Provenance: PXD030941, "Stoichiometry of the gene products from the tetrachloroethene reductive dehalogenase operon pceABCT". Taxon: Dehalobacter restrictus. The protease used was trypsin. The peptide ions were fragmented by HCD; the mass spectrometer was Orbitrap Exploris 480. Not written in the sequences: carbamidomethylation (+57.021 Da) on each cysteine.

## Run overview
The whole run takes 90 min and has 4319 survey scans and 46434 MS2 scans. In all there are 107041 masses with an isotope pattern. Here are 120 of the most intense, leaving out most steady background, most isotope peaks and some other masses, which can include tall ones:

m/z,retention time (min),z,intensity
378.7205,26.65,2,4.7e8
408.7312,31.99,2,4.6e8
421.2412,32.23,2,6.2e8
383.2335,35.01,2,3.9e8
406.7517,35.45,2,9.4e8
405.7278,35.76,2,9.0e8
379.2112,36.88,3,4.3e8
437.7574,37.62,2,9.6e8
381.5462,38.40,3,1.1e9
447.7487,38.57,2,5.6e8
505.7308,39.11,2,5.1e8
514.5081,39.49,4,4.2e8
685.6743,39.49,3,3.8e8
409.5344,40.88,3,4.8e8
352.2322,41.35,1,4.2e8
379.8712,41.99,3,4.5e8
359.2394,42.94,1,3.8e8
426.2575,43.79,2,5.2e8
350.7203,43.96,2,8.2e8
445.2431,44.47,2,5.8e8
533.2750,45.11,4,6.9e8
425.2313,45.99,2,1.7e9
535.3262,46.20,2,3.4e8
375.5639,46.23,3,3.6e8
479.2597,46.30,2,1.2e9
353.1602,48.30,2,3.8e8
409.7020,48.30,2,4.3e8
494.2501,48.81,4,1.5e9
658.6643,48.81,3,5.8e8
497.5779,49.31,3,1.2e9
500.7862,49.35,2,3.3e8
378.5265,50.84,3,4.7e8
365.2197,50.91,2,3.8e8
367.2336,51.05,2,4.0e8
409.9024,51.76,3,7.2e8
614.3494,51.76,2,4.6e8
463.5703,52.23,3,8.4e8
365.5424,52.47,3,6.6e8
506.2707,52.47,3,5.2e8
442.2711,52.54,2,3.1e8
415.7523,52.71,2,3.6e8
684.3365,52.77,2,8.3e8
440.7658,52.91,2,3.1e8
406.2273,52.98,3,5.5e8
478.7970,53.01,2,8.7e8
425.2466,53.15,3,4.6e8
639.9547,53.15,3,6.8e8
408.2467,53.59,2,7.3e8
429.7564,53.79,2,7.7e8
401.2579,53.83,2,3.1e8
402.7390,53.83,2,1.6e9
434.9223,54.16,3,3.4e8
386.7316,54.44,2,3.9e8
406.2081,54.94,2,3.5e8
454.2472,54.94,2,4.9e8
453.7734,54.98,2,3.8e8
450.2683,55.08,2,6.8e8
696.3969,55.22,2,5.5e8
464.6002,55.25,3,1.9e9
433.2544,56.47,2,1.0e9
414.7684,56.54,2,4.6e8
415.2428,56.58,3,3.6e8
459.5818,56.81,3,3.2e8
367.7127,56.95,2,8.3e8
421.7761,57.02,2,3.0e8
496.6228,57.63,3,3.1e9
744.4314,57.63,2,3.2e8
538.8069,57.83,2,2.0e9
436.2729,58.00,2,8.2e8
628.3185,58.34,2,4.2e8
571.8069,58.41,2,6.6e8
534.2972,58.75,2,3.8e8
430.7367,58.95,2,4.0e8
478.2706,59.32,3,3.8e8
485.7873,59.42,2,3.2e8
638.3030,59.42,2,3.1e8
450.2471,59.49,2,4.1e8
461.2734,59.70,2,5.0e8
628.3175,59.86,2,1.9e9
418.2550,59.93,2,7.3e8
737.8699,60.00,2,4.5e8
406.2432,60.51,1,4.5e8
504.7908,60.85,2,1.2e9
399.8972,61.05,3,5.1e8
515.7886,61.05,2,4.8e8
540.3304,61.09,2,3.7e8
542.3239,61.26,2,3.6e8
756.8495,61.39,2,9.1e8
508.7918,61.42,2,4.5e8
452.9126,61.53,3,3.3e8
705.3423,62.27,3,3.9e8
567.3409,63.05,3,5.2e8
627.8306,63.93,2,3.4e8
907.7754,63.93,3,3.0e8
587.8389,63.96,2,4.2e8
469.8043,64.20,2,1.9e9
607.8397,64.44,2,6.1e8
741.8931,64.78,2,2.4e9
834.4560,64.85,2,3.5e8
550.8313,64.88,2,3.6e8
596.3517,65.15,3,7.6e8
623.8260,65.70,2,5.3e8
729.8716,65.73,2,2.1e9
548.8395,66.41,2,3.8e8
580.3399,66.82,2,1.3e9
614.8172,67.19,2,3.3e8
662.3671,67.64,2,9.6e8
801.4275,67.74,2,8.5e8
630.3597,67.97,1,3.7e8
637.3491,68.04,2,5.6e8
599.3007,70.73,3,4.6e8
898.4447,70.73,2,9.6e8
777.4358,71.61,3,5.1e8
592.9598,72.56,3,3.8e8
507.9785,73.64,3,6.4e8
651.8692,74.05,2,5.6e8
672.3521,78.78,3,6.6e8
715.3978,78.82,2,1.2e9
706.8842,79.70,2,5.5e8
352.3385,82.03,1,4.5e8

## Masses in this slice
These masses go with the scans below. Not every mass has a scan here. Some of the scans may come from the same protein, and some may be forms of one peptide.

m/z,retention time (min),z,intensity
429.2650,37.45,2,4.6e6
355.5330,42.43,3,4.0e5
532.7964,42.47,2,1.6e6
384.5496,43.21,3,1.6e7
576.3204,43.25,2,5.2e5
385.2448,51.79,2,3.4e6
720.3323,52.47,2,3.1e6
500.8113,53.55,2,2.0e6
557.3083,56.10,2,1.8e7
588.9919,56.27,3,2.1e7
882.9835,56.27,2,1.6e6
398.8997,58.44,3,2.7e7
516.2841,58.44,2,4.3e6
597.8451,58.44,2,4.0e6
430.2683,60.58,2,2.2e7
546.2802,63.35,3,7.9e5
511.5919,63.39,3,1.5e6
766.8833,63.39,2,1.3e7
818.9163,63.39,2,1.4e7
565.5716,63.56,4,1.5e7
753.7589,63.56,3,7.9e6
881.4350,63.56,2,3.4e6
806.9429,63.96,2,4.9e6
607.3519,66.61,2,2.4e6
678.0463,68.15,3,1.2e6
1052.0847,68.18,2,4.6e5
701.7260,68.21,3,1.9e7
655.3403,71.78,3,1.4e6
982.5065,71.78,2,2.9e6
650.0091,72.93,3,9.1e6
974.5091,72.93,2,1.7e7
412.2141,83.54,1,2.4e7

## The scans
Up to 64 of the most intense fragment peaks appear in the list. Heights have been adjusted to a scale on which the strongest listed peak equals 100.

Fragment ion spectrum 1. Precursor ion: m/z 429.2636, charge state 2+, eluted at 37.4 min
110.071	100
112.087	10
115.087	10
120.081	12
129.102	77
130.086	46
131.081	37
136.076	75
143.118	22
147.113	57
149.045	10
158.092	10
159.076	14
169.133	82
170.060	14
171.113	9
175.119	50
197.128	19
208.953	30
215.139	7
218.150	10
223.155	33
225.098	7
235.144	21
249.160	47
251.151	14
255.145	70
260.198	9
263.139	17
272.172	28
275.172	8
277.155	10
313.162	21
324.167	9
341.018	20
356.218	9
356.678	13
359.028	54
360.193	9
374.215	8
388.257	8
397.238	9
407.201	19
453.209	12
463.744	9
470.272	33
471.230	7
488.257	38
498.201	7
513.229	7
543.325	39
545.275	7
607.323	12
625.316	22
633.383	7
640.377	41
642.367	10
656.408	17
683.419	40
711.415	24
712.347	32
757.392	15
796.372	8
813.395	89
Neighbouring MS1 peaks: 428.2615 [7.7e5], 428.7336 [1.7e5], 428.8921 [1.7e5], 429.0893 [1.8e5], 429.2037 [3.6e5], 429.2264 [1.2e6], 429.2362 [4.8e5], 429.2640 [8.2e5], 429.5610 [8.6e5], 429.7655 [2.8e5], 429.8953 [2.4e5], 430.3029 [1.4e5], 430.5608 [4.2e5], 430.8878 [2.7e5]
Top hit: RAIELGAK [98%]
Fragment matches: 112.087 = immonium R-NH3; 129.102 = y1-H2O; 130.086 = y1-NH3; 147.113 = y1; 218.150 = y2; 275.172 = y3; 388.257 = y4; 470.272 = b4; 640.377 = b6; 683.419 = a7; 711.415 = b7

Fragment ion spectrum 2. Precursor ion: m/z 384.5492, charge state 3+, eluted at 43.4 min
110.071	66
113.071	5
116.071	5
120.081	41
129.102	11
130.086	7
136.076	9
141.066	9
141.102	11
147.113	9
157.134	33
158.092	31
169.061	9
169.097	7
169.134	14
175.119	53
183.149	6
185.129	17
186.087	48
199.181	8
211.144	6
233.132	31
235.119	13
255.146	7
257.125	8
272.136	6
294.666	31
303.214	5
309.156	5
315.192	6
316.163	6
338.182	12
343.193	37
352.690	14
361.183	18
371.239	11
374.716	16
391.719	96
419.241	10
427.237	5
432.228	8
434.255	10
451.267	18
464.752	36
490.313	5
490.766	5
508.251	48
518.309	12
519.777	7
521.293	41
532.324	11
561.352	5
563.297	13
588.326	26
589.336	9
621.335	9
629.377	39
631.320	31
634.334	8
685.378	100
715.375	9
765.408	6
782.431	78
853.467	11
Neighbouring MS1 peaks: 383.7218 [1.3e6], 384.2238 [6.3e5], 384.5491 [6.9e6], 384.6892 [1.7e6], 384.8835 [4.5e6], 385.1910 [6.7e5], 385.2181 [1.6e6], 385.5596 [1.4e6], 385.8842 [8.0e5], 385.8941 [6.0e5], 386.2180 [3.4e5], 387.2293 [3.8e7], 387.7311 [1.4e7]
Top hit: IANAPPHIYR [99%]
Fragment matches: 110.071 = immonium H; 136.076 = immonium Y; 141.102 = int. AP-CO; 157.134 = a2; 158.092 = y1-NH3; 169.097 = int. AP; 175.119 = y1; 185.129 = b2; 186.087 = int. AN; 235.119 = int. PH; 257.125 = int. ANA; 294.666 = y4++; 338.182 = y2; 343.193 = y5++; 391.719 = y6++; 427.237 = y7++; 451.267 = y3; 519.777 = y9++; 588.326 = y4; 685.378 = y5; 765.408 = y6-NH3; 782.431 = y6; 853.467 = y7

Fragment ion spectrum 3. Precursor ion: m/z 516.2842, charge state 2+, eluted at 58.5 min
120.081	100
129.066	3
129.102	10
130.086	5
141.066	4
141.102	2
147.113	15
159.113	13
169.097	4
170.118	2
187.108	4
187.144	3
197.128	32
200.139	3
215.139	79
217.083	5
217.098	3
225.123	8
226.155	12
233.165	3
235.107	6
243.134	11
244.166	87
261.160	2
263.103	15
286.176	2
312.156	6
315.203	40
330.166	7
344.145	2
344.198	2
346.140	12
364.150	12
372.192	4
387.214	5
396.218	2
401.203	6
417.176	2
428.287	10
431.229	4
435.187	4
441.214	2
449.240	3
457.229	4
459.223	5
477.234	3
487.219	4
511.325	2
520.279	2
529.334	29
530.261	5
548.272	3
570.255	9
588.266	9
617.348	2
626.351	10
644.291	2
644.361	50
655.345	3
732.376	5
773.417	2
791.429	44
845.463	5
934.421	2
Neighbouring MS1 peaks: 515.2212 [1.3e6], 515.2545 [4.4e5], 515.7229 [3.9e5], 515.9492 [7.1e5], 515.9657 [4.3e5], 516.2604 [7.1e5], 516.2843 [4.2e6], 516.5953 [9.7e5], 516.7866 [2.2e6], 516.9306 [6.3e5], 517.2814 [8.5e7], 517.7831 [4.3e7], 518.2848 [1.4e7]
Top hit: SVIDLDIEK [90%]
Fragment matches: 129.102 = y1-H2O; 130.086 = y1-NH3; 147.113 = y1; 159.113 = a2; 169.097 = b2-H2O; 187.108 = b2; 617.348 = y5; 732.376 = y6; 845.463 = y7
Probably co-isolated: ELFDTIAPK, 2+, precursor 517.28. Ions: 243.134 = b2; 244.166 = y2; 315.203 = y3; 428.287 = y4; 529.334 = y5; 644.361 = y6; 791.429 = y7

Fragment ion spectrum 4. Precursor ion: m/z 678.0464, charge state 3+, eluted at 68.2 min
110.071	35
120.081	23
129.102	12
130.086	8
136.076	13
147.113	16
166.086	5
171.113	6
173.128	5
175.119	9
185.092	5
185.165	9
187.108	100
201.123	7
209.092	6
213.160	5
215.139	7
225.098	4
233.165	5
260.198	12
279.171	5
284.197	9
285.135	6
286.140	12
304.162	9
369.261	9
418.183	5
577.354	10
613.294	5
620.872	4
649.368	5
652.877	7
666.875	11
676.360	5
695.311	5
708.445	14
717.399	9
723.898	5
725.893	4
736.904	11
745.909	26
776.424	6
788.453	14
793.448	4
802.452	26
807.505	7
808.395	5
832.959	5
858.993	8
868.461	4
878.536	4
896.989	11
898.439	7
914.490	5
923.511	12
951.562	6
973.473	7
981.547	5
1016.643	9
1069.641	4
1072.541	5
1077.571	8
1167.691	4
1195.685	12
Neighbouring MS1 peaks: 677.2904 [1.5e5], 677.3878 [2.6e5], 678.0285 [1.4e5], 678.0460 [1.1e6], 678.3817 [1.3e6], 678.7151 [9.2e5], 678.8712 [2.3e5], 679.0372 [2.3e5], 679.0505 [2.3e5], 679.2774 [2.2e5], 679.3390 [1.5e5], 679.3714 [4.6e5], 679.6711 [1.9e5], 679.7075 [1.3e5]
Top hit: RVIPLEVSGPFHTGLLEPA [99%]
Fragment matches: 110.071 = immonium H; 120.081 = b2-NH3++; 171.113 = int. GL; 185.165 = int. VI-CO; 187.108 = y2; 213.160 = int. VI; 284.197 = int. GLL; 285.135 = int. FH; 369.261 = b3; 666.875 = b12++; 708.445 = b6; 717.399 = b13++; 736.904 = b14-H2O++; 745.909 = b14++; 793.448 = b15-H2O++; 802.452 = b15++; 807.505 = b7; 858.993 = b16++; 923.511 = b17++; 951.562 = b9; 1167.691 = a11; 1195.685 = b11

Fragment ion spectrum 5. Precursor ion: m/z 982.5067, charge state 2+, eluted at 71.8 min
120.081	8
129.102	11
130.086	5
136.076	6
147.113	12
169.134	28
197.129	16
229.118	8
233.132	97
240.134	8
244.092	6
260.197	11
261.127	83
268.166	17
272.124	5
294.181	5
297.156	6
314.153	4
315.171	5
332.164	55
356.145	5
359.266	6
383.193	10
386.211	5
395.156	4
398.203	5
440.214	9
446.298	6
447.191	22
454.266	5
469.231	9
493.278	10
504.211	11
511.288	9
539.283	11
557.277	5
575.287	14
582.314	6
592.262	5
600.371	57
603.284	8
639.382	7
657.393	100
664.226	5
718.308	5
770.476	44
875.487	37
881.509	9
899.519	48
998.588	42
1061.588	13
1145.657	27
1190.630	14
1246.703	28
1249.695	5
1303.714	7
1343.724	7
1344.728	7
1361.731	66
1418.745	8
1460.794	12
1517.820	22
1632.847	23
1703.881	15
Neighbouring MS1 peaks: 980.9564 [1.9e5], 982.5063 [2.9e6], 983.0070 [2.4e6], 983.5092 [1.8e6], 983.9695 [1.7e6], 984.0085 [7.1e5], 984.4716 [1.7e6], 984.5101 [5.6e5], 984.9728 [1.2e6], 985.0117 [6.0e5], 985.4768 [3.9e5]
Top hit: M[Oxidation]LADGVDTFVELGPGSVLK [99%]
Fragment matches: 120.081 = immonium F; 129.102 = y1-H2O; 130.086 = y1-NH3; 147.113 = y1; 197.129 = b2-CH4SO; 229.118 = int. VE; 233.132 = a2; 244.092 = int. ADG; 260.197 = y2; 261.127 = b2; 268.166 = b3-CH4SO; 272.124 = int. DGV; 314.153 = b3-H2O; 332.164 = b3; 359.266 = y3; 383.193 = b4-CH4SO; 440.214 = b5-CH4SO; 446.298 = y4; 447.191 = b4; 454.266 = int. PGSVL; 504.211 = b5; 539.283 = b6-CH4SO; 575.287 = a6; 600.371 = y6; 603.284 = b6; 639.382 = y7-H2O; 657.393 = y7; 718.308 = b7; 770.476 = y8; 881.509 = y9-H2O; 899.519 = y9; 998.588 = y10; 1145.657 = y11; 1246.703 = y12; 1343.724 = y13-H2O; 1344.728 = y13-H2O M+1; 1361.731 = y13; 1460.794 = y14; 1517.820 = y15; 1632.847 = y16; 1703.881 = y17

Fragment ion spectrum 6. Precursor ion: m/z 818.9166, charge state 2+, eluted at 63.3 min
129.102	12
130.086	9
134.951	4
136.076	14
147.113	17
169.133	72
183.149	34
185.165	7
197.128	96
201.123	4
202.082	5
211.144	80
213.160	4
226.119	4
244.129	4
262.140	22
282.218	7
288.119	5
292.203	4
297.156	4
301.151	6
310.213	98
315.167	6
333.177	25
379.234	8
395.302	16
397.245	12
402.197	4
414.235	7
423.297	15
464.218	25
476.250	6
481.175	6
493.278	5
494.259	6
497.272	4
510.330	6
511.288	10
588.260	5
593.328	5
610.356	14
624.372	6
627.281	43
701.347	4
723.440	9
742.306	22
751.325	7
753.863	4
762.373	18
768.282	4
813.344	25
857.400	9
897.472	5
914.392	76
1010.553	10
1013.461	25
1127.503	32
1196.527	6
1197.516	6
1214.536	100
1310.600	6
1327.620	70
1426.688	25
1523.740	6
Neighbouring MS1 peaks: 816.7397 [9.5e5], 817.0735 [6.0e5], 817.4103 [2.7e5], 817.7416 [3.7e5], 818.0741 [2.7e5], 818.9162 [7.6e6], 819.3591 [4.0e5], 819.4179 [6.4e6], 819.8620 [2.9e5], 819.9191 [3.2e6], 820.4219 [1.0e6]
Top hit: IPVISNVTADYMADK [99%]
Fragment matches: 129.102 = y1-H2O; 130.086 = y1-NH3; 136.076 = immonium Y; 147.113 = y1; 169.133 = int. PV-CO; 183.149 = a2; 185.165 = int. VI-CO; 197.128 = int. PV; 201.123 = int. IS; 202.082 = int. SN; 211.144 = b2; 213.160 = int. VI; 244.129 = y2-H2O; 262.140 = y2; 282.218 = a3; 288.119 = int. TAD; 292.203 = b3-H2O; 301.151 = int. SNV; 310.213 = b3; 315.167 = y3-H2O; 333.177 = y3; 395.302 = a4; 397.245 = int. PVIS; 402.197 = int. SNVT; 414.235 = int. VISN; 423.297 = b4; 464.218 = y4; 481.175 = int. ADYM; 510.330 = b5; 511.288 = int. PVISN; 610.356 = int. PVISNV; 624.372 = b6; 627.281 = y5; 723.440 = b7; 742.306 = y6; 753.863 = y14-NH3++; 762.373 = y14++; 813.344 = y7; 914.392 = y8; 1010.553 = b10; 1013.461 = y9; 1127.503 = y10; 1196.527 = y11-H2O; 1197.516 = y11-NH3; 1214.536 = y11; 1310.600 = y12-NH3; 1327.620 = y12; 1426.688 = y13; 1523.740 = y14

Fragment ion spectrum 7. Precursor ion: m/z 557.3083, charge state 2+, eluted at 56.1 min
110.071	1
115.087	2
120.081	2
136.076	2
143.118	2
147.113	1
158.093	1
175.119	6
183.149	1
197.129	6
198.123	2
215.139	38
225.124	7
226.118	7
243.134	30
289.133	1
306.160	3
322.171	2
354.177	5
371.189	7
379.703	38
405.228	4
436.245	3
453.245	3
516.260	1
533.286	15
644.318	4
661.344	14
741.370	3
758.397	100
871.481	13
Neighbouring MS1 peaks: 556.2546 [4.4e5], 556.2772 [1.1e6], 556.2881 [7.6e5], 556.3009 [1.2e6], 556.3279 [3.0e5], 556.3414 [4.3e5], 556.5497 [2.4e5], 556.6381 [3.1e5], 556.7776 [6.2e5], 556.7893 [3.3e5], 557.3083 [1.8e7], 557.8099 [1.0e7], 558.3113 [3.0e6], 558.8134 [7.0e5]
Top hit: ELLPQQVMR [99%]
Fragment matches: 158.093 = y1-NH3; 175.119 = y1; 198.123 = int. PQ-CO; 215.139 = a2; 225.124 = b2-H2O; 226.118 = int. PQ; 243.134 = b2; 289.133 = y2-NH3; 306.160 = y2; 354.177 = int. PQQ; 371.189 = y6-NH3++; 379.703 = y6++; 405.228 = y3; 436.245 = y7++; 453.245 = int. PQQV; 516.260 = y4-NH3; 533.286 = y4; 644.318 = y5-NH3; 661.344 = y5; 741.370 = y6-NH3; 758.397 = y6; 871.481 = y7

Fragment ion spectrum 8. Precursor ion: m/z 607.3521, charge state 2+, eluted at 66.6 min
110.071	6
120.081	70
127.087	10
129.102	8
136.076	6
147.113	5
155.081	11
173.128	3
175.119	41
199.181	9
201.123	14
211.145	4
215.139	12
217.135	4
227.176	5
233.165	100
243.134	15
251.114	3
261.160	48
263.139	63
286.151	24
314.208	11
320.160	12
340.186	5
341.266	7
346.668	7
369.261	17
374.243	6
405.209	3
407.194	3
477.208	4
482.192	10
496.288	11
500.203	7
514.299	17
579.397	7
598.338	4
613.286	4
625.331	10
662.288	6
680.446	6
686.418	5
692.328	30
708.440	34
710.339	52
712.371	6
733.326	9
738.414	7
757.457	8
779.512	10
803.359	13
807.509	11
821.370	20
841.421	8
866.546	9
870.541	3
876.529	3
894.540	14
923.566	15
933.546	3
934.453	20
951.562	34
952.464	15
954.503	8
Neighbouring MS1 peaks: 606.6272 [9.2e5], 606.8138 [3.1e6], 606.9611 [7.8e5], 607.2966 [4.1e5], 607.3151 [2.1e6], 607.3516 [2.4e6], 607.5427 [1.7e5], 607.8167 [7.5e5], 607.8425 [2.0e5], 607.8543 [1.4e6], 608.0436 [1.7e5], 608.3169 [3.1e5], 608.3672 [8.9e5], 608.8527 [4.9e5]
Compared with scan 4, the neutral mass is about 818.43 Da lighter. Recurring here: scan 4's b3, b6, b7 and b9.
Top hit: RVIPLEVSGPF [99%]
Fragment matches: 120.081 = immonium F; 263.139 = y2; 320.160 = y3; 340.186 = int. PLE; 341.266 = a3; 369.261 = b3; 407.194 = y4; 579.397 = b5; 680.446 = a6; 708.440 = b6; 779.512 = a7; 807.509 = b7; 866.546 = a8; 876.529 = b8-H2O; 894.540 = b8; 923.566 = a9; 933.546 = b9-H2O; 951.562 = b9

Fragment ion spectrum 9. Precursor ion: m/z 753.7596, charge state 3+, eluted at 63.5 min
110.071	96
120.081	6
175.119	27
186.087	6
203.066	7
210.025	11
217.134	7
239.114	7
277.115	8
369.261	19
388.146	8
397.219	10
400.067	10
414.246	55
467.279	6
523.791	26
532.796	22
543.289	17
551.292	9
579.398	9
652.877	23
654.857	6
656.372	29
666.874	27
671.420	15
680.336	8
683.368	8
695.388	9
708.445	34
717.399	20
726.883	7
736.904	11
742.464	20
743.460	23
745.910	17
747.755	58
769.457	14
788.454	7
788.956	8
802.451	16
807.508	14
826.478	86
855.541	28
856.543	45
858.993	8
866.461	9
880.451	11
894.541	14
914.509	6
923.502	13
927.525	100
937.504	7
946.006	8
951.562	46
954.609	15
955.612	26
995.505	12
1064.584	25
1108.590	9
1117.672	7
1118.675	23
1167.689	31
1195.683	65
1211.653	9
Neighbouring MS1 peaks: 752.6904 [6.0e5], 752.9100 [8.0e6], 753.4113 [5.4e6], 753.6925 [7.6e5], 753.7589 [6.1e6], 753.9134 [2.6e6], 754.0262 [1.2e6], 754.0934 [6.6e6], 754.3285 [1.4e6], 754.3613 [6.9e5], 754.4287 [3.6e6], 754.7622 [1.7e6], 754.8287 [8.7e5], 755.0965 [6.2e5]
Against scan 4, this peptide measures about 227.14 Da heavier. The peaks in common include scan 4's b7, b9, b11, b12++, b13++, b14++, b15++ and b16++. Moved by the same mass: that scan's y2 to 414.246 (y4 here).
Top hit: RVIPLEVSGPFHTGLLEPAAR [99%]
Fragment matches: 110.071 = immonium H; 120.081 = b2-NH3++; 175.119 = y1; 239.114 = int. HT; 369.261 = b3; 397.219 = y4-NH3; 414.246 = y4; 467.279 = b9-H2O++; 523.791 = y10-H2O++; 532.796 = y10++; 543.289 = y5; 579.398 = b5; 654.857 = y12++; 656.372 = y6; 666.874 = b12++; 683.368 = y13++; 708.445 = b6; 717.399 = b13++; 726.883 = y14++; 736.904 = b14-H2O++; 745.910 = b14++; 747.755 = precursor-H2O+++; 769.457 = y7; 802.451 = b15++; 807.508 = b7; 826.478 = y8; 858.993 = b16++; 894.541 = b8; 914.509 = b17-H2O++; 927.525 = y9; 946.006 = y18++; 951.562 = b9; 1064.584 = y10; 1167.689 = a11; 1195.683 = b11; 1211.653 = y11
Probably co-isolated: SDGQYVLAGNILVR, 2+, precursor 752.91. Ions: 203.066 = b2; 388.146 = b4; 671.420 = y6; 855.541 = y8; 954.609 = y9; 1117.672 = y10

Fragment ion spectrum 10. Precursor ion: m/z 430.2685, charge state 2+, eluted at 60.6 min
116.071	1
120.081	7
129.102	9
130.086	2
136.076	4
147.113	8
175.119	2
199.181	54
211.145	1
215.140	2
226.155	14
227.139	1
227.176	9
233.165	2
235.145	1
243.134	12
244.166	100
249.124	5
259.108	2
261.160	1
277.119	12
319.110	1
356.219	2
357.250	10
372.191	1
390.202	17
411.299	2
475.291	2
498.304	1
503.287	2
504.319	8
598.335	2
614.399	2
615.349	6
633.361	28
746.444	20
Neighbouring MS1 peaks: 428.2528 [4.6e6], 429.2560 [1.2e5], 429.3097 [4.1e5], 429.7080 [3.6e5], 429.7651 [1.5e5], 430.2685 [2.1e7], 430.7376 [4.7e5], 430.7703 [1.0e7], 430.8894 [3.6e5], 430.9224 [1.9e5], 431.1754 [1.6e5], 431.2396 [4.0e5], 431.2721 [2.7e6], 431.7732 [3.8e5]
Top hit: IIEFLPK [95%]
Fragment matches: 120.081 = immonium F; 129.102 = y1-H2O; 130.086 = y1-NH3; 147.113 = y1; 199.181 = a2; 211.145 = int. LP; 215.140 = int. IE-CO; 226.155 = y2-H2O; 227.139 = y2-NH3; 227.176 = b2; 233.165 = int. FL-CO; 243.134 = int. IE; 244.166 = y2; 249.124 = int. EF-CO; 259.108 = int. EF-H2O; 261.160 = int. FL; 277.119 = int. EF; 356.219 = b3; 357.250 = y3; 372.191 = int. IEF-H2O; 390.202 = int. IEF; 475.291 = a4; 503.287 = b4; 504.319 = y4; 615.349 = y5-H2O; 633.361 = y5; 746.444 = y6

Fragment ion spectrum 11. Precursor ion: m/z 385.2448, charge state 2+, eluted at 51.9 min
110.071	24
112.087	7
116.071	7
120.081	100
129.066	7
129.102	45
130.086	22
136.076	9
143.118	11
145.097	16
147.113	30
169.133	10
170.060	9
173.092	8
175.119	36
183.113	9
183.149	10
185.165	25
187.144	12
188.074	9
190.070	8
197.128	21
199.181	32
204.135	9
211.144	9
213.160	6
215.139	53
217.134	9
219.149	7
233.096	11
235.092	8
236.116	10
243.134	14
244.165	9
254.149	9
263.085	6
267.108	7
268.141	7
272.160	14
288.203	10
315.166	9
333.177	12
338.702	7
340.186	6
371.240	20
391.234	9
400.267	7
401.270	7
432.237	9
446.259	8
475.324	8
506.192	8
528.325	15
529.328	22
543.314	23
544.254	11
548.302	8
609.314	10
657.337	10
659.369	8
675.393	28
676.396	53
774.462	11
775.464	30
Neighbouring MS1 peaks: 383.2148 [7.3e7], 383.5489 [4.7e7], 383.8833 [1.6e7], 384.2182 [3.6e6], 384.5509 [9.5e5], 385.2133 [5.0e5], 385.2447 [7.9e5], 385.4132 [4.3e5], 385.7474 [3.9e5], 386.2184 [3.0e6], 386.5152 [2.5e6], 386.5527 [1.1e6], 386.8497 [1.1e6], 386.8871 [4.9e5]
Top hit: LLPLEGK [85%]
Fragment matches: 129.102 = y1-H2O; 130.086 = y1-NH3; 147.113 = y1; 199.181 = a2; 204.135 = y2; 272.160 = y5++; 315.166 = y3-H2O; 333.177 = y3; 446.259 = y4; 543.314 = y5

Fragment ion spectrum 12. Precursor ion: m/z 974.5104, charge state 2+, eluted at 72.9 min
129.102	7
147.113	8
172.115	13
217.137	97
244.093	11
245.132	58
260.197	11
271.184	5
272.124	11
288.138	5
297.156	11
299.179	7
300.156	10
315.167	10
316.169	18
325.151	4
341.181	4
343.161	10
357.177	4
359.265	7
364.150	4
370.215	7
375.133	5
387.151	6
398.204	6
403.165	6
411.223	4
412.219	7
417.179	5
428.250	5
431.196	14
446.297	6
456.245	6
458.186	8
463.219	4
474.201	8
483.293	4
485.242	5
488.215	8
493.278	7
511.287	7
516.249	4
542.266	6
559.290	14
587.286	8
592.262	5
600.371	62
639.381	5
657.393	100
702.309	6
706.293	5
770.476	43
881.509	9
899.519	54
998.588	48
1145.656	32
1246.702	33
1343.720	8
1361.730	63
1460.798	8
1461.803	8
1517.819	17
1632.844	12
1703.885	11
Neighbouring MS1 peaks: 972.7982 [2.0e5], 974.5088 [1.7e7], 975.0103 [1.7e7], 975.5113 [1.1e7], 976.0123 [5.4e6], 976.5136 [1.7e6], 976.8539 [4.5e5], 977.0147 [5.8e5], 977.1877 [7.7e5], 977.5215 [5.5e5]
Against scan 5, this peptide measures about 15.99 Da lighter. The peaks in common include scan 5's y10, y11, y12, y13, y14, y15, y16 and y17. Moved by the same mass: scan 5's b2 to 245.132, b3 to 316.169, b4 to 431.196, b5 to 488.215, b6 to 587.286.
Top hit: MLADGVDTFVELGPGSVLK [99%]
Fragment matches: 129.102 = y1-H2O; 147.113 = y1; 217.137 = a2; 244.093 = int. ADG; 245.132 = b2; 260.197 = y2; 272.124 = int. DGV; 300.156 = int. LAD; 316.169 = b3; 341.181 = int. PGSV; 343.161 = int. ADGV; 357.177 = int. LADG; 359.265 = y3; 364.150 = int. DTF; 387.151 = int. DGVD; 431.196 = b4; 446.297 = y4; 463.219 = int. VDTF; 488.215 = b5; 559.290 = a6; 587.286 = b6; 600.371 = y6; 639.381 = y7-H2O; 657.393 = y7; 702.309 = b7; 770.476 = y8; 881.509 = y9-H2O; 899.519 = y9; 998.588 = y10; 1145.656 = y11; 1246.702 = y12; 1343.720 = y13-H2O; 1361.730 = y13; 1460.798 = y14; 1461.803 = y14 M+1; 1517.819 = y15; 1632.844 = y16; 1703.885 = y17

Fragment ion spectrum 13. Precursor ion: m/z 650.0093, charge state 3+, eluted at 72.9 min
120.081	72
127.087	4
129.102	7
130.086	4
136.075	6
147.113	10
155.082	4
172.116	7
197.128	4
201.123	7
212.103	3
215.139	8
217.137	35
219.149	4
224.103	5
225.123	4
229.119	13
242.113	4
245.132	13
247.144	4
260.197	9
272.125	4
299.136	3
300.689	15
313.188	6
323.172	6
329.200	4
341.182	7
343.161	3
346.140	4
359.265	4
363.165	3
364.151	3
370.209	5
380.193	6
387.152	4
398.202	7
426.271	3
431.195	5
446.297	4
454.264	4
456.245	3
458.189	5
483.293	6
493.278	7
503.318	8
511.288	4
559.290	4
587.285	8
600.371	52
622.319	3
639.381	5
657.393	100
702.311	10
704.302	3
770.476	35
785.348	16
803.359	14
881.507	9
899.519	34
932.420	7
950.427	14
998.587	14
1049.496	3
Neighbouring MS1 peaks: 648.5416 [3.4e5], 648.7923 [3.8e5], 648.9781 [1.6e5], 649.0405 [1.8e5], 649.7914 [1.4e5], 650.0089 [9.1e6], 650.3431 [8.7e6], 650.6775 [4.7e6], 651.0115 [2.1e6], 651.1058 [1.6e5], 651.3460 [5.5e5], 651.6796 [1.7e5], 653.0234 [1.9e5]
The same neutral mass as scan 12, in a different charge state and at about the same time. Shared peaks include scan 12's y2, y3, y4, y6, y7, y8, y9 and y10.
Top hit: MLADGVDTFVELGPGSVLK [99%]
Fragment matches: 120.081 = immonium F; 127.087 = int. GP-CO; 129.102 = y1-H2O; 130.086 = y1-NH3; 147.113 = y1; 155.082 = int. GP; 201.123 = int. VE-CO; 212.103 = int. GPG; 215.139 = y4-NH3++; 217.137 = a2; 219.149 = int. FV-CO; 224.103 = int. PGS-H2O; 229.119 = int. VE; 242.113 = int. PGS; 245.132 = b2; 247.144 = int. FV; 260.197 = y2; 272.125 = int. DGV; 299.136 = int. GPGS; 300.689 = y6++; 329.200 = y7++; 341.182 = int. PGSV; 343.161 = int. ADGV; 346.140 = int. DTF-H2O; 359.265 = y3; 364.151 = int. DTF; 387.152 = int. DGVD; 431.195 = b4; 446.297 = y4; 454.264 = int. PGSVL; 503.318 = y5; 559.290 = a6; 587.285 = b6; 600.371 = y6; 639.381 = y7-H2O; 657.393 = y7; 702.311 = b7; 770.476 = y8; 785.348 = b8-H2O; 803.359 = b8; 881.507 = y9-H2O; 899.519 = y9; 932.420 = b9-H2O; 950.427 = b9; 998.587 = y10; 1049.496 = b10

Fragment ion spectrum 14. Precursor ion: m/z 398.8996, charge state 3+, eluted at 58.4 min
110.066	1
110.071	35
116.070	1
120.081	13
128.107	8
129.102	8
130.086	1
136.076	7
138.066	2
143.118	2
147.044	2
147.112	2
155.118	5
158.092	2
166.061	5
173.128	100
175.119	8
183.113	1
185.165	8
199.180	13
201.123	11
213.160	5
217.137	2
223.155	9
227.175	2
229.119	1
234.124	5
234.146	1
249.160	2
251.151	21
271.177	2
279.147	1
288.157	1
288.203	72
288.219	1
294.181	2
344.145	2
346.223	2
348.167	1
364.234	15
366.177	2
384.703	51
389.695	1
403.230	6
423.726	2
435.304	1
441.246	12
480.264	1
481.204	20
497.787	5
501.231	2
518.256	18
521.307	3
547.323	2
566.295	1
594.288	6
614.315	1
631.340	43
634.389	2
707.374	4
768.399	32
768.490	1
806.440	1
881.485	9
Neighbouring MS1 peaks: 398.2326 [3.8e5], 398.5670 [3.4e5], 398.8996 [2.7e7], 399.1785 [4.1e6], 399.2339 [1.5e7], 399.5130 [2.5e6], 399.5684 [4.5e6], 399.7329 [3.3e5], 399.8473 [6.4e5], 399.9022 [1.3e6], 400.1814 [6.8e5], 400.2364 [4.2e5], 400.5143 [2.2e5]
Top hit: TVILHLDDLR [99%]
Fragment matches: 110.071 = immonium H; 158.092 = y1-NH3; 173.128 = a2; 175.119 = y1; 183.113 = b2-H2O; 185.165 = int. VI-CO; 199.180 = int. IL-CO; 201.123 = b2; 213.160 = int. VI; 223.155 = int. LH-CO; 227.175 = int. IL; 229.119 = int. LD; 251.151 = int. LH; 271.177 = y2-NH3; 288.203 = y2; 344.145 = int. LDD; 364.234 = int. ILH; 366.177 = int. HLD; 384.703 = y6++; 403.230 = y3; 441.246 = y7++; 481.204 = int. HLDD; 497.787 = y8++; 501.231 = y4-NH3; 518.256 = y4; 547.323 = y9++; 614.315 = y5-NH3; 631.340 = y5; 768.399 = y6; 881.485 = y7

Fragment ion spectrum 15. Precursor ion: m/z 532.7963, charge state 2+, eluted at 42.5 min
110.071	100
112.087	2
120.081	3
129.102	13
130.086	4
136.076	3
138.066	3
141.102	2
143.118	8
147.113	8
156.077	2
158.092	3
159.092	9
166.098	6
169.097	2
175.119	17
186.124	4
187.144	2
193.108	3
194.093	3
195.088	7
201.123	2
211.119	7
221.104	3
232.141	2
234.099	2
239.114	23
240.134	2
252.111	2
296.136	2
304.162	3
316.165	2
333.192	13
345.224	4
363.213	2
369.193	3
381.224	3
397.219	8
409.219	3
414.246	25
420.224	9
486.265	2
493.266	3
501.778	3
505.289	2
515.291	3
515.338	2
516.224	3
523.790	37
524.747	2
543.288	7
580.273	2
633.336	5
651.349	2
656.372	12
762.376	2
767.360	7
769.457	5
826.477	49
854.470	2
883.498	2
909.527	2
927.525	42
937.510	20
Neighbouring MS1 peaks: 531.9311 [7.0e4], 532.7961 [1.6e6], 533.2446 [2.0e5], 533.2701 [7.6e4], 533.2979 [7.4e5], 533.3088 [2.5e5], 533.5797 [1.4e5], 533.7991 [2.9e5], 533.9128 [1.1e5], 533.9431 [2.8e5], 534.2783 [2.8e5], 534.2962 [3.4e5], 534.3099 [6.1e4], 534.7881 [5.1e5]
Compared with scan 9, the neutral mass is about 1194.68 Da lighter. Shared peaks include that scan's y1, y4, y5, y6, y7, y8 and y9.
Top hit: HTGLLEPAAR [99%]
Fragment matches: 110.071 = immonium H; 112.087 = immonium R-NH3; 141.102 = int. PA-CO; 158.092 = y1-NH3; 169.097 = int. PA; 175.119 = y1; 211.119 = a2; 221.104 = b2-H2O; 239.114 = b2; 240.134 = int. PAA; 296.136 = b3; 381.224 = a4; 397.219 = y4-NH3; 409.219 = b4; 414.246 = y4; 523.790 = precursor-H2O++; 543.288 = y5; 633.336 = b6-H2O; 651.349 = b6; 656.372 = y6; 769.457 = y7; 826.477 = y8; 927.525 = y9

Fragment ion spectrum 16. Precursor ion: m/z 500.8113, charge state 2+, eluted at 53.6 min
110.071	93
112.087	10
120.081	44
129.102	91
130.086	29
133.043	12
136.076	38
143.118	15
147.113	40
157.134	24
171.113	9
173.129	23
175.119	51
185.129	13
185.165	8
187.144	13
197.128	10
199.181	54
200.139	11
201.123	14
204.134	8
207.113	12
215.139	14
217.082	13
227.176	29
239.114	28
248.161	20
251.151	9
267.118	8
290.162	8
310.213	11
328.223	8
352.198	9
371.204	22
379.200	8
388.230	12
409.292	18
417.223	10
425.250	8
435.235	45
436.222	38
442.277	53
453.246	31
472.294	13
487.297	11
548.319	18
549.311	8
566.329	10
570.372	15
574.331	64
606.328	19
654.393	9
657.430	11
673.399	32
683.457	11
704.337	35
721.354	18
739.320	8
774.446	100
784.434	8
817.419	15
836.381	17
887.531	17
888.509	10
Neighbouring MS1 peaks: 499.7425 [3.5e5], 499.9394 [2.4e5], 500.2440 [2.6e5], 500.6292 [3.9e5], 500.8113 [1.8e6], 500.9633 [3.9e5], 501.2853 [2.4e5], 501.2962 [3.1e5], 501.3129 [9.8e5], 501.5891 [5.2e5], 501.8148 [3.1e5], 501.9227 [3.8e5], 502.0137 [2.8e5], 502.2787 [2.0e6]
Top hit: ILTVSVAAAR [99%]
Fragment matches: 112.087 = immonium R-NH3; 175.119 = y1; 199.181 = a2; 227.176 = b2; 310.213 = b3-H2O; 328.223 = b3; 371.204 = y4-NH3; 388.230 = y4; 487.297 = y5; 574.331 = y6; 673.399 = y7; 774.446 = y8; 887.531 = y9

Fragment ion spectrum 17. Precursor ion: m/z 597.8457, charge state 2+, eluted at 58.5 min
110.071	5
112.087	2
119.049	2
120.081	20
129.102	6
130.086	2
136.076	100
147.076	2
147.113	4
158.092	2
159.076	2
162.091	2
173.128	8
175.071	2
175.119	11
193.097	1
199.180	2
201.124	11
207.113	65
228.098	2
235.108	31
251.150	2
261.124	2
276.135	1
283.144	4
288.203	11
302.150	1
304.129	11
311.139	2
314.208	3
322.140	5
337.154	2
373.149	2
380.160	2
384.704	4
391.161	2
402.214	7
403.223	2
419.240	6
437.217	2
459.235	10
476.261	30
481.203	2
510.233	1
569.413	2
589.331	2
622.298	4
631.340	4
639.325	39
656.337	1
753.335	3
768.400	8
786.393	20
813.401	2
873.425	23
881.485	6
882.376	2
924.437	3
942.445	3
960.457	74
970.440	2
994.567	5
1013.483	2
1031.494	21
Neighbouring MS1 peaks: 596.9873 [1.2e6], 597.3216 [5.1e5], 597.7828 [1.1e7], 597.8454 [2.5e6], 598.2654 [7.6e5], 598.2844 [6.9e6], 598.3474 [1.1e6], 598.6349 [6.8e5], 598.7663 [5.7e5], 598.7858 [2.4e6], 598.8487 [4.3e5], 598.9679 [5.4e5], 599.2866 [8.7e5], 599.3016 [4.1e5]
The same neutral mass as scan 14, in a different charge state and at about the same time. Recurring here: scan 14's b2, y1, y2, y5, y6, y6++ and y7.
Top hit: TVILHLDDLR [90%]
Fragment matches: 110.071 = immonium H; 112.087 = immonium R-NH3; 158.092 = y1-NH3; 173.128 = a2; 175.119 = y1; 201.124 = b2; 288.203 = y2; 314.208 = b3; 384.704 = y6++; 589.331 = precursor-NH3++; 631.340 = y5; 768.400 = y6; 881.485 = y7; 994.567 = y8
Probably co-isolated: YASSFYGPFR, 2+, precursor 597.78. Ions: 235.108 = b2; 322.140 = b3; 419.240 = y3; 476.261 = y4; 639.325 = y5; 786.393 = y6; 873.425 = y7; 960.457 = y8; 1031.494 = y9

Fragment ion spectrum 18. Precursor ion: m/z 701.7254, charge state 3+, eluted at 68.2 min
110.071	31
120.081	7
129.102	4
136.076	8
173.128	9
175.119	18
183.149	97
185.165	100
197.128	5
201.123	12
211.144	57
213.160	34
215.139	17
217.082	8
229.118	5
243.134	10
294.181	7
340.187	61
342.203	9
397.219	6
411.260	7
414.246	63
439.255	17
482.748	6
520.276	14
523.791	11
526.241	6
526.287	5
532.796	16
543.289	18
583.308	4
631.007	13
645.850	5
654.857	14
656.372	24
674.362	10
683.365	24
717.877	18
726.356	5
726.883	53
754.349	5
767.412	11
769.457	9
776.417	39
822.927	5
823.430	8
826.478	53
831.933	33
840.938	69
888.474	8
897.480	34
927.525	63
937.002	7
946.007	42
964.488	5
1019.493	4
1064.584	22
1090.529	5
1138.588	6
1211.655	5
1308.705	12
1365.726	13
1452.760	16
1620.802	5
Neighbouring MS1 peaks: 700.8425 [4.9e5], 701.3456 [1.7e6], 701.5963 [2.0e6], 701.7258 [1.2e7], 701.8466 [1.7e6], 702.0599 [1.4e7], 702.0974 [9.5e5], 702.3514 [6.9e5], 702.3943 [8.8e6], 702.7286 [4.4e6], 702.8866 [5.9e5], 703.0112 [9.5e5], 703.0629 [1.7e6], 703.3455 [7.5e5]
Relative to scan 9, this peptide measures about 156.10 Da lighter. Recurring here: that scan's y9, y10, y10++, y11, y12++, y13++, y14++ and y18++. Moved by the same mass: that scan's b3 to 213.160 (b2 here).
Top hit: VIPLEVSGPFHTGLLEPAAR [99%]
Fragment matches: 110.071 = immonium H; 120.081 = immonium F; 175.119 = y1; 183.149 = int. IP-CO; 185.165 = a2; 201.123 = int. EV-CO; 211.144 = int. IP; 213.160 = b2; 215.139 = int. LE-CO; 229.118 = int. EV; 243.134 = int. LE; 340.187 = int. PLE; 397.219 = y4-NH3; 414.246 = y4; 439.255 = int. PLEV; 523.791 = y10-H2O++; 526.287 = int. PLEVS; 532.796 = y10++; 543.289 = y5; 583.308 = int. PLEVSG; 631.007 = y18+++; 645.850 = y12-H2O++; 654.857 = y12++; 656.372 = y6; 674.362 = y13-H2O++; 683.365 = y13++; 717.877 = y14-H2O++; 726.883 = y14++; 767.412 = y15-H2O++; 769.457 = y7; 776.417 = y15++; 826.478 = y8; 831.933 = y16-H2O++; 840.938 = y16++; 888.474 = y17-H2O++; 897.480 = y17++; 927.525 = y9; 937.002 = y18-H2O++; 946.007 = y18++; 1064.584 = y10; 1211.655 = y11; 1308.705 = y12; 1365.726 = y13; 1452.760 = y14
Probably co-isolated: LVEISEYPDHPWFVASQFHPEFK, 4+, precursor 701.35. Ions: 294.181 = y2; 342.203 = b3; 520.276 = y4; 1019.493 = y8; 1090.529 = y9

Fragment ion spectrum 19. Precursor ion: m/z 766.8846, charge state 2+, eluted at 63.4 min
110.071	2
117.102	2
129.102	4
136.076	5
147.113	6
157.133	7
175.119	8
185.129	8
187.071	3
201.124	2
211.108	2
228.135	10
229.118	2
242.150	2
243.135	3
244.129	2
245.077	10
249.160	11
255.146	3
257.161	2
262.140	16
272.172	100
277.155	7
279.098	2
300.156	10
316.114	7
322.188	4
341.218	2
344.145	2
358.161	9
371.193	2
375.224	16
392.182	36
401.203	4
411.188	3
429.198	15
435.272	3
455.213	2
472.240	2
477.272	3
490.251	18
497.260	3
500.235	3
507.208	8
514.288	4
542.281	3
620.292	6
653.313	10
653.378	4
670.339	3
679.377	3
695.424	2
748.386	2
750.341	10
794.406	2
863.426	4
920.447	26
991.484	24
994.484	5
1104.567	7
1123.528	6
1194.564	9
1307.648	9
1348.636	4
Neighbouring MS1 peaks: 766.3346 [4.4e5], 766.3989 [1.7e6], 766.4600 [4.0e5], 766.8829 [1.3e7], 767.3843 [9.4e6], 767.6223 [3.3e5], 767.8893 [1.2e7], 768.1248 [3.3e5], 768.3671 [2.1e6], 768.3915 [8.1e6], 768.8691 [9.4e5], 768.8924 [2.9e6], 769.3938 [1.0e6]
Top hit: LADELAGIEFSDPR [99%]
Fragment matches: 157.133 = a2; 175.119 = y1; 185.129 = b2; 187.071 = int. AD; 242.150 = int. LAG; 243.135 = int. EL; 245.077 = int. DE; 255.146 = y2-NH3; 272.172 = y2; 300.156 = b3; 316.114 = int. ADE; 358.161 = int. DEL; 371.193 = int. ELAG; 401.203 = a4; 411.188 = b4-H2O; 429.198 = b4; 514.288 = a5; 542.281 = b5; 670.339 = b7; 750.341 = y6; 863.426 = y7; 920.447 = y8; 991.484 = y9; 1104.567 = y10; 1348.636 = y12

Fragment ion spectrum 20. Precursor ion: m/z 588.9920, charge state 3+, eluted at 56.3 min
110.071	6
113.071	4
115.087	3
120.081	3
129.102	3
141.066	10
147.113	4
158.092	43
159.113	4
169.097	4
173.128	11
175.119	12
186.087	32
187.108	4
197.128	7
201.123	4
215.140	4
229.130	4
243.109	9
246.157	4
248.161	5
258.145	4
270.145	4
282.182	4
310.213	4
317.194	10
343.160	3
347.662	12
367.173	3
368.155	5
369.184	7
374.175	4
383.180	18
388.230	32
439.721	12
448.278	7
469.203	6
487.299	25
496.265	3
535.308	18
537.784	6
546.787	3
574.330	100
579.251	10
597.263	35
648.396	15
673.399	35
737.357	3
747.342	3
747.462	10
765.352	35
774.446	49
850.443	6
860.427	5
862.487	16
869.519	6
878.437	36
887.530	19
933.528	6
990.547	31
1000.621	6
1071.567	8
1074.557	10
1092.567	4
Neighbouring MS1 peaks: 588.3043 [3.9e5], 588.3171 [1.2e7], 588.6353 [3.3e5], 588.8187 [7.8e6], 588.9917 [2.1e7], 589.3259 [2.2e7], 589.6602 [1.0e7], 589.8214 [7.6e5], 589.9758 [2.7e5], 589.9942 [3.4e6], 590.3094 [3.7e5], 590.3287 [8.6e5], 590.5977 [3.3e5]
Against scan 16, the neutral mass is about 764.35 Da heavier. The peaks in common include that scan's y1, y4, y5, y6, y7, y8 and y9. Moved by the same mass: that scan's b3 to 1092.567 (b10 here).
Top hit: TEHTQPAILTVSVAAAR [99%]
Fragment matches: 110.071 = immonium H; 158.092 = y1-NH3; 159.113 = int. VS-CO; 169.097 = int. PA; 173.128 = int. TV-CO; 175.119 = y1; 187.108 = int. VS; 197.128 = int. LT-H2O; 201.123 = int. TV; 215.140 = int. LT; 229.130 = y2-NH3; 246.157 = y2; 258.145 = int. SVA; 282.182 = int. PAI; 317.194 = y3; 347.662 = b6++; 367.173 = int. HTQ; 368.155 = b3; 374.175 = b7-H2O++; 383.180 = b7++; 388.230 = y4; 439.721 = b8++; 469.203 = b4; 487.299 = y5; 496.265 = b9++; 537.784 = b10-H2O++; 546.787 = b10++; 574.330 = y6; 579.251 = b5-H2O; 597.263 = b5; 673.399 = y7; 737.357 = a7; 747.342 = b7-H2O; 765.352 = b7; 774.446 = y8; 850.443 = a8; 860.427 = b8-H2O; 869.519 = y9-H2O; 878.437 = b8; 887.530 = y9; 1000.621 = y10; 1074.557 = b10-H2O; 1092.567 = b10

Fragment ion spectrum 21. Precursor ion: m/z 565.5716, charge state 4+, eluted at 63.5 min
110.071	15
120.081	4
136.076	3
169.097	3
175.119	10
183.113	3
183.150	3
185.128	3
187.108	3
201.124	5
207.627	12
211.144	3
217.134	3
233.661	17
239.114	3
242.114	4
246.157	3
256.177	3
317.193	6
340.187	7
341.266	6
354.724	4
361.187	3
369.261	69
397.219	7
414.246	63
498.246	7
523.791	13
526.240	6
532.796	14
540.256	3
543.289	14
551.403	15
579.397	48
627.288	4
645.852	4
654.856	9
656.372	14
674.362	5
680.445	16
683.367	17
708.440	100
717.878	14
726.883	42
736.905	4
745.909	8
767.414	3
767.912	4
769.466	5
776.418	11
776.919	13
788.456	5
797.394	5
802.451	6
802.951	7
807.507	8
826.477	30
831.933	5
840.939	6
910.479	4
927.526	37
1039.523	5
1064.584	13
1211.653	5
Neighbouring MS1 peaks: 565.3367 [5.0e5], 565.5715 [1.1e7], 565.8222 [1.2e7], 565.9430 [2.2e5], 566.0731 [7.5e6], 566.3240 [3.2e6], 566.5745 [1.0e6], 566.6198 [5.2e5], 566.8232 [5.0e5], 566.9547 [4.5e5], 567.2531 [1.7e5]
Same neutral mass as scan 9, at another charge and at about the same time. Shared peaks include scan 9's y8, y9, y10, y10++, y11, y12++, y13++ and y14++.
Top hit: RVIPLEVSGPFHTGLLEPAAR [99%]
Fragment matches: 110.071 = immonium H; 120.081 = b2-NH3++; 169.097 = int. PA; 175.119 = y1; 183.150 = int. IP-CO; 187.108 = int. VS; 207.627 = y4++; 211.144 = int. IP; 233.661 = b4++; 239.114 = int. HT; 242.114 = int. SGP; 246.157 = y2; 256.177 = b2; 317.193 = y3; 340.187 = int. PLE; 341.266 = a3; 354.724 = b6++; 369.261 = b3; 397.219 = y4-NH3; 414.246 = y4; 523.791 = y10-H2O++; 532.796 = y10++; 540.256 = int. PFHTG; 543.289 = y5; 551.403 = a5; 579.397 = b5; 645.852 = y12-H2O++; 654.856 = y12++; 656.372 = y6; 674.362 = y13-H2O++; 680.445 = a6; 683.367 = y13++; 708.440 = b6; 717.878 = y14-H2O++; 726.883 = y14++; 736.905 = b14-H2O++; 745.909 = b14++; 767.414 = y15-H2O++; 767.912 = y15-NH3++; 776.418 = y15++; 776.919 = y15++ M+1; 802.451 = b15++; 802.951 = b15++ M+1; 807.507 = b7; 826.477 = y8; 831.933 = y16-H2O++; 840.939 = y16++; 927.526 = y9; 1064.584 = y10; 1211.653 = y11

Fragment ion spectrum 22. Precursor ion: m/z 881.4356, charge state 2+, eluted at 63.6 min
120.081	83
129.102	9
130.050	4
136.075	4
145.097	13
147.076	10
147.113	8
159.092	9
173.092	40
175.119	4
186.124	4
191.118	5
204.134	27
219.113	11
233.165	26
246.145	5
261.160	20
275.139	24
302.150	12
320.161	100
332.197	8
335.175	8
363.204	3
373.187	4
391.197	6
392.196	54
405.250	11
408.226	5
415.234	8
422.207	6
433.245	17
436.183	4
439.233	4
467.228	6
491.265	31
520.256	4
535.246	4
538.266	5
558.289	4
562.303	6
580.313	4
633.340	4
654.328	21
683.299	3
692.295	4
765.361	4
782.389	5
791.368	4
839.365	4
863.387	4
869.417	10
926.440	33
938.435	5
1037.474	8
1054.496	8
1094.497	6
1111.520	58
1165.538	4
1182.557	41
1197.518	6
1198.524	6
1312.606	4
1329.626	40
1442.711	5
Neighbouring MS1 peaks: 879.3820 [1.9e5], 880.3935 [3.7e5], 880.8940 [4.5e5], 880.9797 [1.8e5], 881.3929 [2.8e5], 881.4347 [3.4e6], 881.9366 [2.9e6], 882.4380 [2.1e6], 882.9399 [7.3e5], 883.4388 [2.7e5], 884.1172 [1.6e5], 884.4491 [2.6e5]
Top hit: TAFIFAGQGSQYVGMGK [99%]
Fragment matches: 120.081 = immonium F; 129.102 = y1-H2O; 136.075 = immonium Y; 145.097 = a2; 147.113 = y1; 173.092 = b2; 186.124 = y2-H2O; 191.118 = int. AF-CO; 204.134 = y2; 219.113 = int. AF; 233.165 = int. FI-CO; 261.160 = int. FI; 302.150 = b3-H2O; 320.161 = b3; 332.197 = int. AFI; 335.175 = y3; 391.197 = int. QYV; 392.196 = y4; 405.250 = a4; 408.226 = int. FIF; 415.234 = b4-H2O; 433.245 = b4; 436.183 = int. GSQY; 491.265 = y5; 562.303 = b5-H2O; 580.313 = b5; 633.340 = b6-H2O; 654.328 = y6; 765.361 = y7-NH3; 782.389 = y7; 869.417 = y8; 926.440 = y9; 1037.474 = y10-NH3; 1054.496 = y10; 1094.497 = y11-NH3; 1111.520 = y11; 1165.538 = y12-NH3; 1182.557 = y12; 1312.606 = y13-NH3; 1329.626 = y13; 1442.711 = y14

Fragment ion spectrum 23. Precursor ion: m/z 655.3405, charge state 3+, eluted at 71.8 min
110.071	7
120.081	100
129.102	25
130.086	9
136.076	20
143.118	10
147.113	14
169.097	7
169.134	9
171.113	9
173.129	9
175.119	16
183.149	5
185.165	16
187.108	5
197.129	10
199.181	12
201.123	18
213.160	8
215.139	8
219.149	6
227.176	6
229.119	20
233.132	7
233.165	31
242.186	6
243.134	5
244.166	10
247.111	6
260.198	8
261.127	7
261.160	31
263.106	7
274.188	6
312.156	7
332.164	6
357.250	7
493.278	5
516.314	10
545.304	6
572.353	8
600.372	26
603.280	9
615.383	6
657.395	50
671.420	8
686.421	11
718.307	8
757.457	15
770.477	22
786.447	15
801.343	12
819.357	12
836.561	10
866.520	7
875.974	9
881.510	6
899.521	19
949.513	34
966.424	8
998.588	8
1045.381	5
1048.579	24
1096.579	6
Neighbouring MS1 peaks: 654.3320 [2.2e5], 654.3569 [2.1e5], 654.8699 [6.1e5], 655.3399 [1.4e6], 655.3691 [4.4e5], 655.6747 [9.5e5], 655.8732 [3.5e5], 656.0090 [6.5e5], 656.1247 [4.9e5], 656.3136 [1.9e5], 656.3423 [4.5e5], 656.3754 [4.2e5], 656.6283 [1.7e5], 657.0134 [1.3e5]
The same neutral mass as scan 5, in a different charge state and at about the same time. The peaks in common include that scan's b7, y1, y2, y6, y7, y8, y9 and y10.
Top hit: M[Oxidation]LADGVDTFVELGPGSVLK [99%]
Fragment matches: 120.081 = immonium F; 129.102 = y1-H2O; 130.086 = y1-NH3; 147.113 = y1; 197.129 = b2-CH4SO; 215.139 = y4-NH3++; 233.132 = a2; 242.186 = y2-H2O; 260.198 = y2; 261.127 = b2; 332.164 = b3; 600.372 = y6; 603.280 = b6; 657.395 = y7; 718.307 = b7; 770.477 = y8; 801.343 = b8-H2O; 819.357 = b8; 881.510 = y9-H2O; 899.521 = y9; 966.424 = b9; 998.588 = y10
Probably co-isolated: IFVYDVLNAVR, 2+, precursor 654.87. Ions: 175.119 = y1; 261.160 = b2; 274.188 = y2; 572.353 = y5; 671.420 = y6; 786.447 = y7; 949.513 = y8; 1048.579 = y9

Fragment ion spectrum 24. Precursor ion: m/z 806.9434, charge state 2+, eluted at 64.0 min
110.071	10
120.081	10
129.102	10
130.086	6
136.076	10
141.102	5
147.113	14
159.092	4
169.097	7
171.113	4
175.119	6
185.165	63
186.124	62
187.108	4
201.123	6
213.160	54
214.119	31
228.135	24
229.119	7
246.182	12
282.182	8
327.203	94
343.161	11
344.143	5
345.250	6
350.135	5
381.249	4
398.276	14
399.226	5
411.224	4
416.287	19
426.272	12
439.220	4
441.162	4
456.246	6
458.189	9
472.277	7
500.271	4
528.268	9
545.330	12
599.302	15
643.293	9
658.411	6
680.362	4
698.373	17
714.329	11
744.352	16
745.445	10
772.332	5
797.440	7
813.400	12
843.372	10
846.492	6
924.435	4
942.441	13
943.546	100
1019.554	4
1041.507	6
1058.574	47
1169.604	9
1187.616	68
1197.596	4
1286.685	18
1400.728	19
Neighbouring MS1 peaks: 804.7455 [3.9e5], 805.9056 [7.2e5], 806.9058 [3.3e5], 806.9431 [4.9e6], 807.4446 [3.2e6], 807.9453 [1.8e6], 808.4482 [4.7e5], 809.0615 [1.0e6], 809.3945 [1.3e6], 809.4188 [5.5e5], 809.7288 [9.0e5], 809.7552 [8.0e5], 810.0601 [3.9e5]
Top hit: VLNVEDPTSLEAVVK [99%]
Fragment matches: 129.102 = y1-H2O; 130.086 = y1-NH3; 147.113 = y1; 171.113 = int. AV; 185.165 = a2; 186.124 = int. NV-CO; 201.123 = int. SL; 213.160 = b2; 214.119 = int. NV; 228.135 = int. LN; 229.119 = int. VE; 246.182 = y2; 327.203 = b3; 343.161 = int. NVE; 344.143 = int. VED; 345.250 = y3; 398.276 = y4-H2O; 399.226 = int. PTSL; 416.287 = y4; 426.272 = b4; 456.246 = int. LNVE; 458.189 = int. NVED; 472.277 = y9++; 528.268 = int. PTSLE; 545.330 = y5; 599.302 = int. PTSLEA; 658.411 = y6; 745.445 = y7; 846.492 = y8; 943.546 = y9; 1058.574 = y10; 1169.604 = y11-H2O; 1187.616 = y11; 1197.596 = b11; 1286.685 = y12; 1400.728 = y13

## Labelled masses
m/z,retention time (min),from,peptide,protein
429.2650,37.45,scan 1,RAIELGAK,fabD
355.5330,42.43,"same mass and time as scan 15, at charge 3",HTGLLEPAAR,fabD
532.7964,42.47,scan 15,HTGLLEPAAR,fabD
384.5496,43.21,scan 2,IANAPPHIYR,Anti-sigma factor antagonist (A0A857DIT9)
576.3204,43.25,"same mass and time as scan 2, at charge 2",IANAPPHIYR,Anti-sigma factor antagonist (A0A857DIT9)
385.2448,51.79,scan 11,LLPLEGK,Anti-sigma factor antagonist (A0A857DIT9)
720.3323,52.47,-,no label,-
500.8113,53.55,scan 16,ILTVSVAAAR,fabD
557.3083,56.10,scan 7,ELLPQQVMR,fabD
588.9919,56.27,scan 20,TEHTQPAILTVSVAAAR,fabD
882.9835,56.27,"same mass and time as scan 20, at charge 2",TEHTQPAILTVSVAAAR,fabD
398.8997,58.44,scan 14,TVILHLDDLR,Anti-sigma factor antagonist (A0A857DIT9)
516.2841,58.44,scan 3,SVIDLDIEK,Anti-sigma factor antagonist (A0A857DIT9)
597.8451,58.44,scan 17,TVILHLDDLR,Anti-sigma factor antagonist (A0A857DIT9)
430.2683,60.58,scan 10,IIEFLPK,Anti-sigma factor antagonist (A0A857DIT9)
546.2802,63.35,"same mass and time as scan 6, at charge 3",IPVISNVTADYMADK,fabD
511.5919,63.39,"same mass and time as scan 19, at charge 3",LADELAGIEFSDPR,fabD
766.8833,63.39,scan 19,LADELAGIEFSDPR,fabD
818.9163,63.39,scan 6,IPVISNVTADYMADK,fabD
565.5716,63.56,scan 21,RVIPLEVSGPFHTGLLEPAAR,fabD
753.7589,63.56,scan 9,RVIPLEVSGPFHTGLLEPAAR,fabD
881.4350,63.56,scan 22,TAFIFAGQGSQYVGMGK,fabD
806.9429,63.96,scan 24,VLNVEDPTSLEAVVK,fabD
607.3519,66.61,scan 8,RVIPLEVSGPF,fabD
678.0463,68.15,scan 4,RVIPLEVSGPFHTGLLEPA,fabD
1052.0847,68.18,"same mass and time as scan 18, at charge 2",VIPLEVSGPFHTGLLEPAAR,fabD
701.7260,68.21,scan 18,VIPLEVSGPFHTGLLEPAAR,fabD
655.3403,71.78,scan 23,M[Oxidation]LADGVDTFVELGPGSVLK,fabD
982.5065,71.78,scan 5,M[Oxidation]LADGVDTFVELGPGSVLK,fabD
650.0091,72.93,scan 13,MLADGVDTFVELGPGSVLK,fabD
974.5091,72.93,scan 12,MLADGVDTFVELGPGSVLK,fabD
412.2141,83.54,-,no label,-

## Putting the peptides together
- Scans 1, 4, 5, 6, 7, 8, 9, 12, 13, 15, 16, 18, 19, 20, 21, 22, 23 and 24: 14 peptides of Malonyl CoA-acyl carrier protein transacylase (fabD, A0A857DMF9). These scans cover residues 5-21, 60-76, 182-210, 212-240, 245-253, 264-282 and 294-308 of its 312 residues.
- Scans 2, 3, 10, 11, 14 and 17: 5 peptides of Anti-sigma factor antagonist (GQ588_07090, A0A857DIT9). These scans cover residues 28-36, 41-50, 67-73, 76-85 and 95-101 of its 105 residues.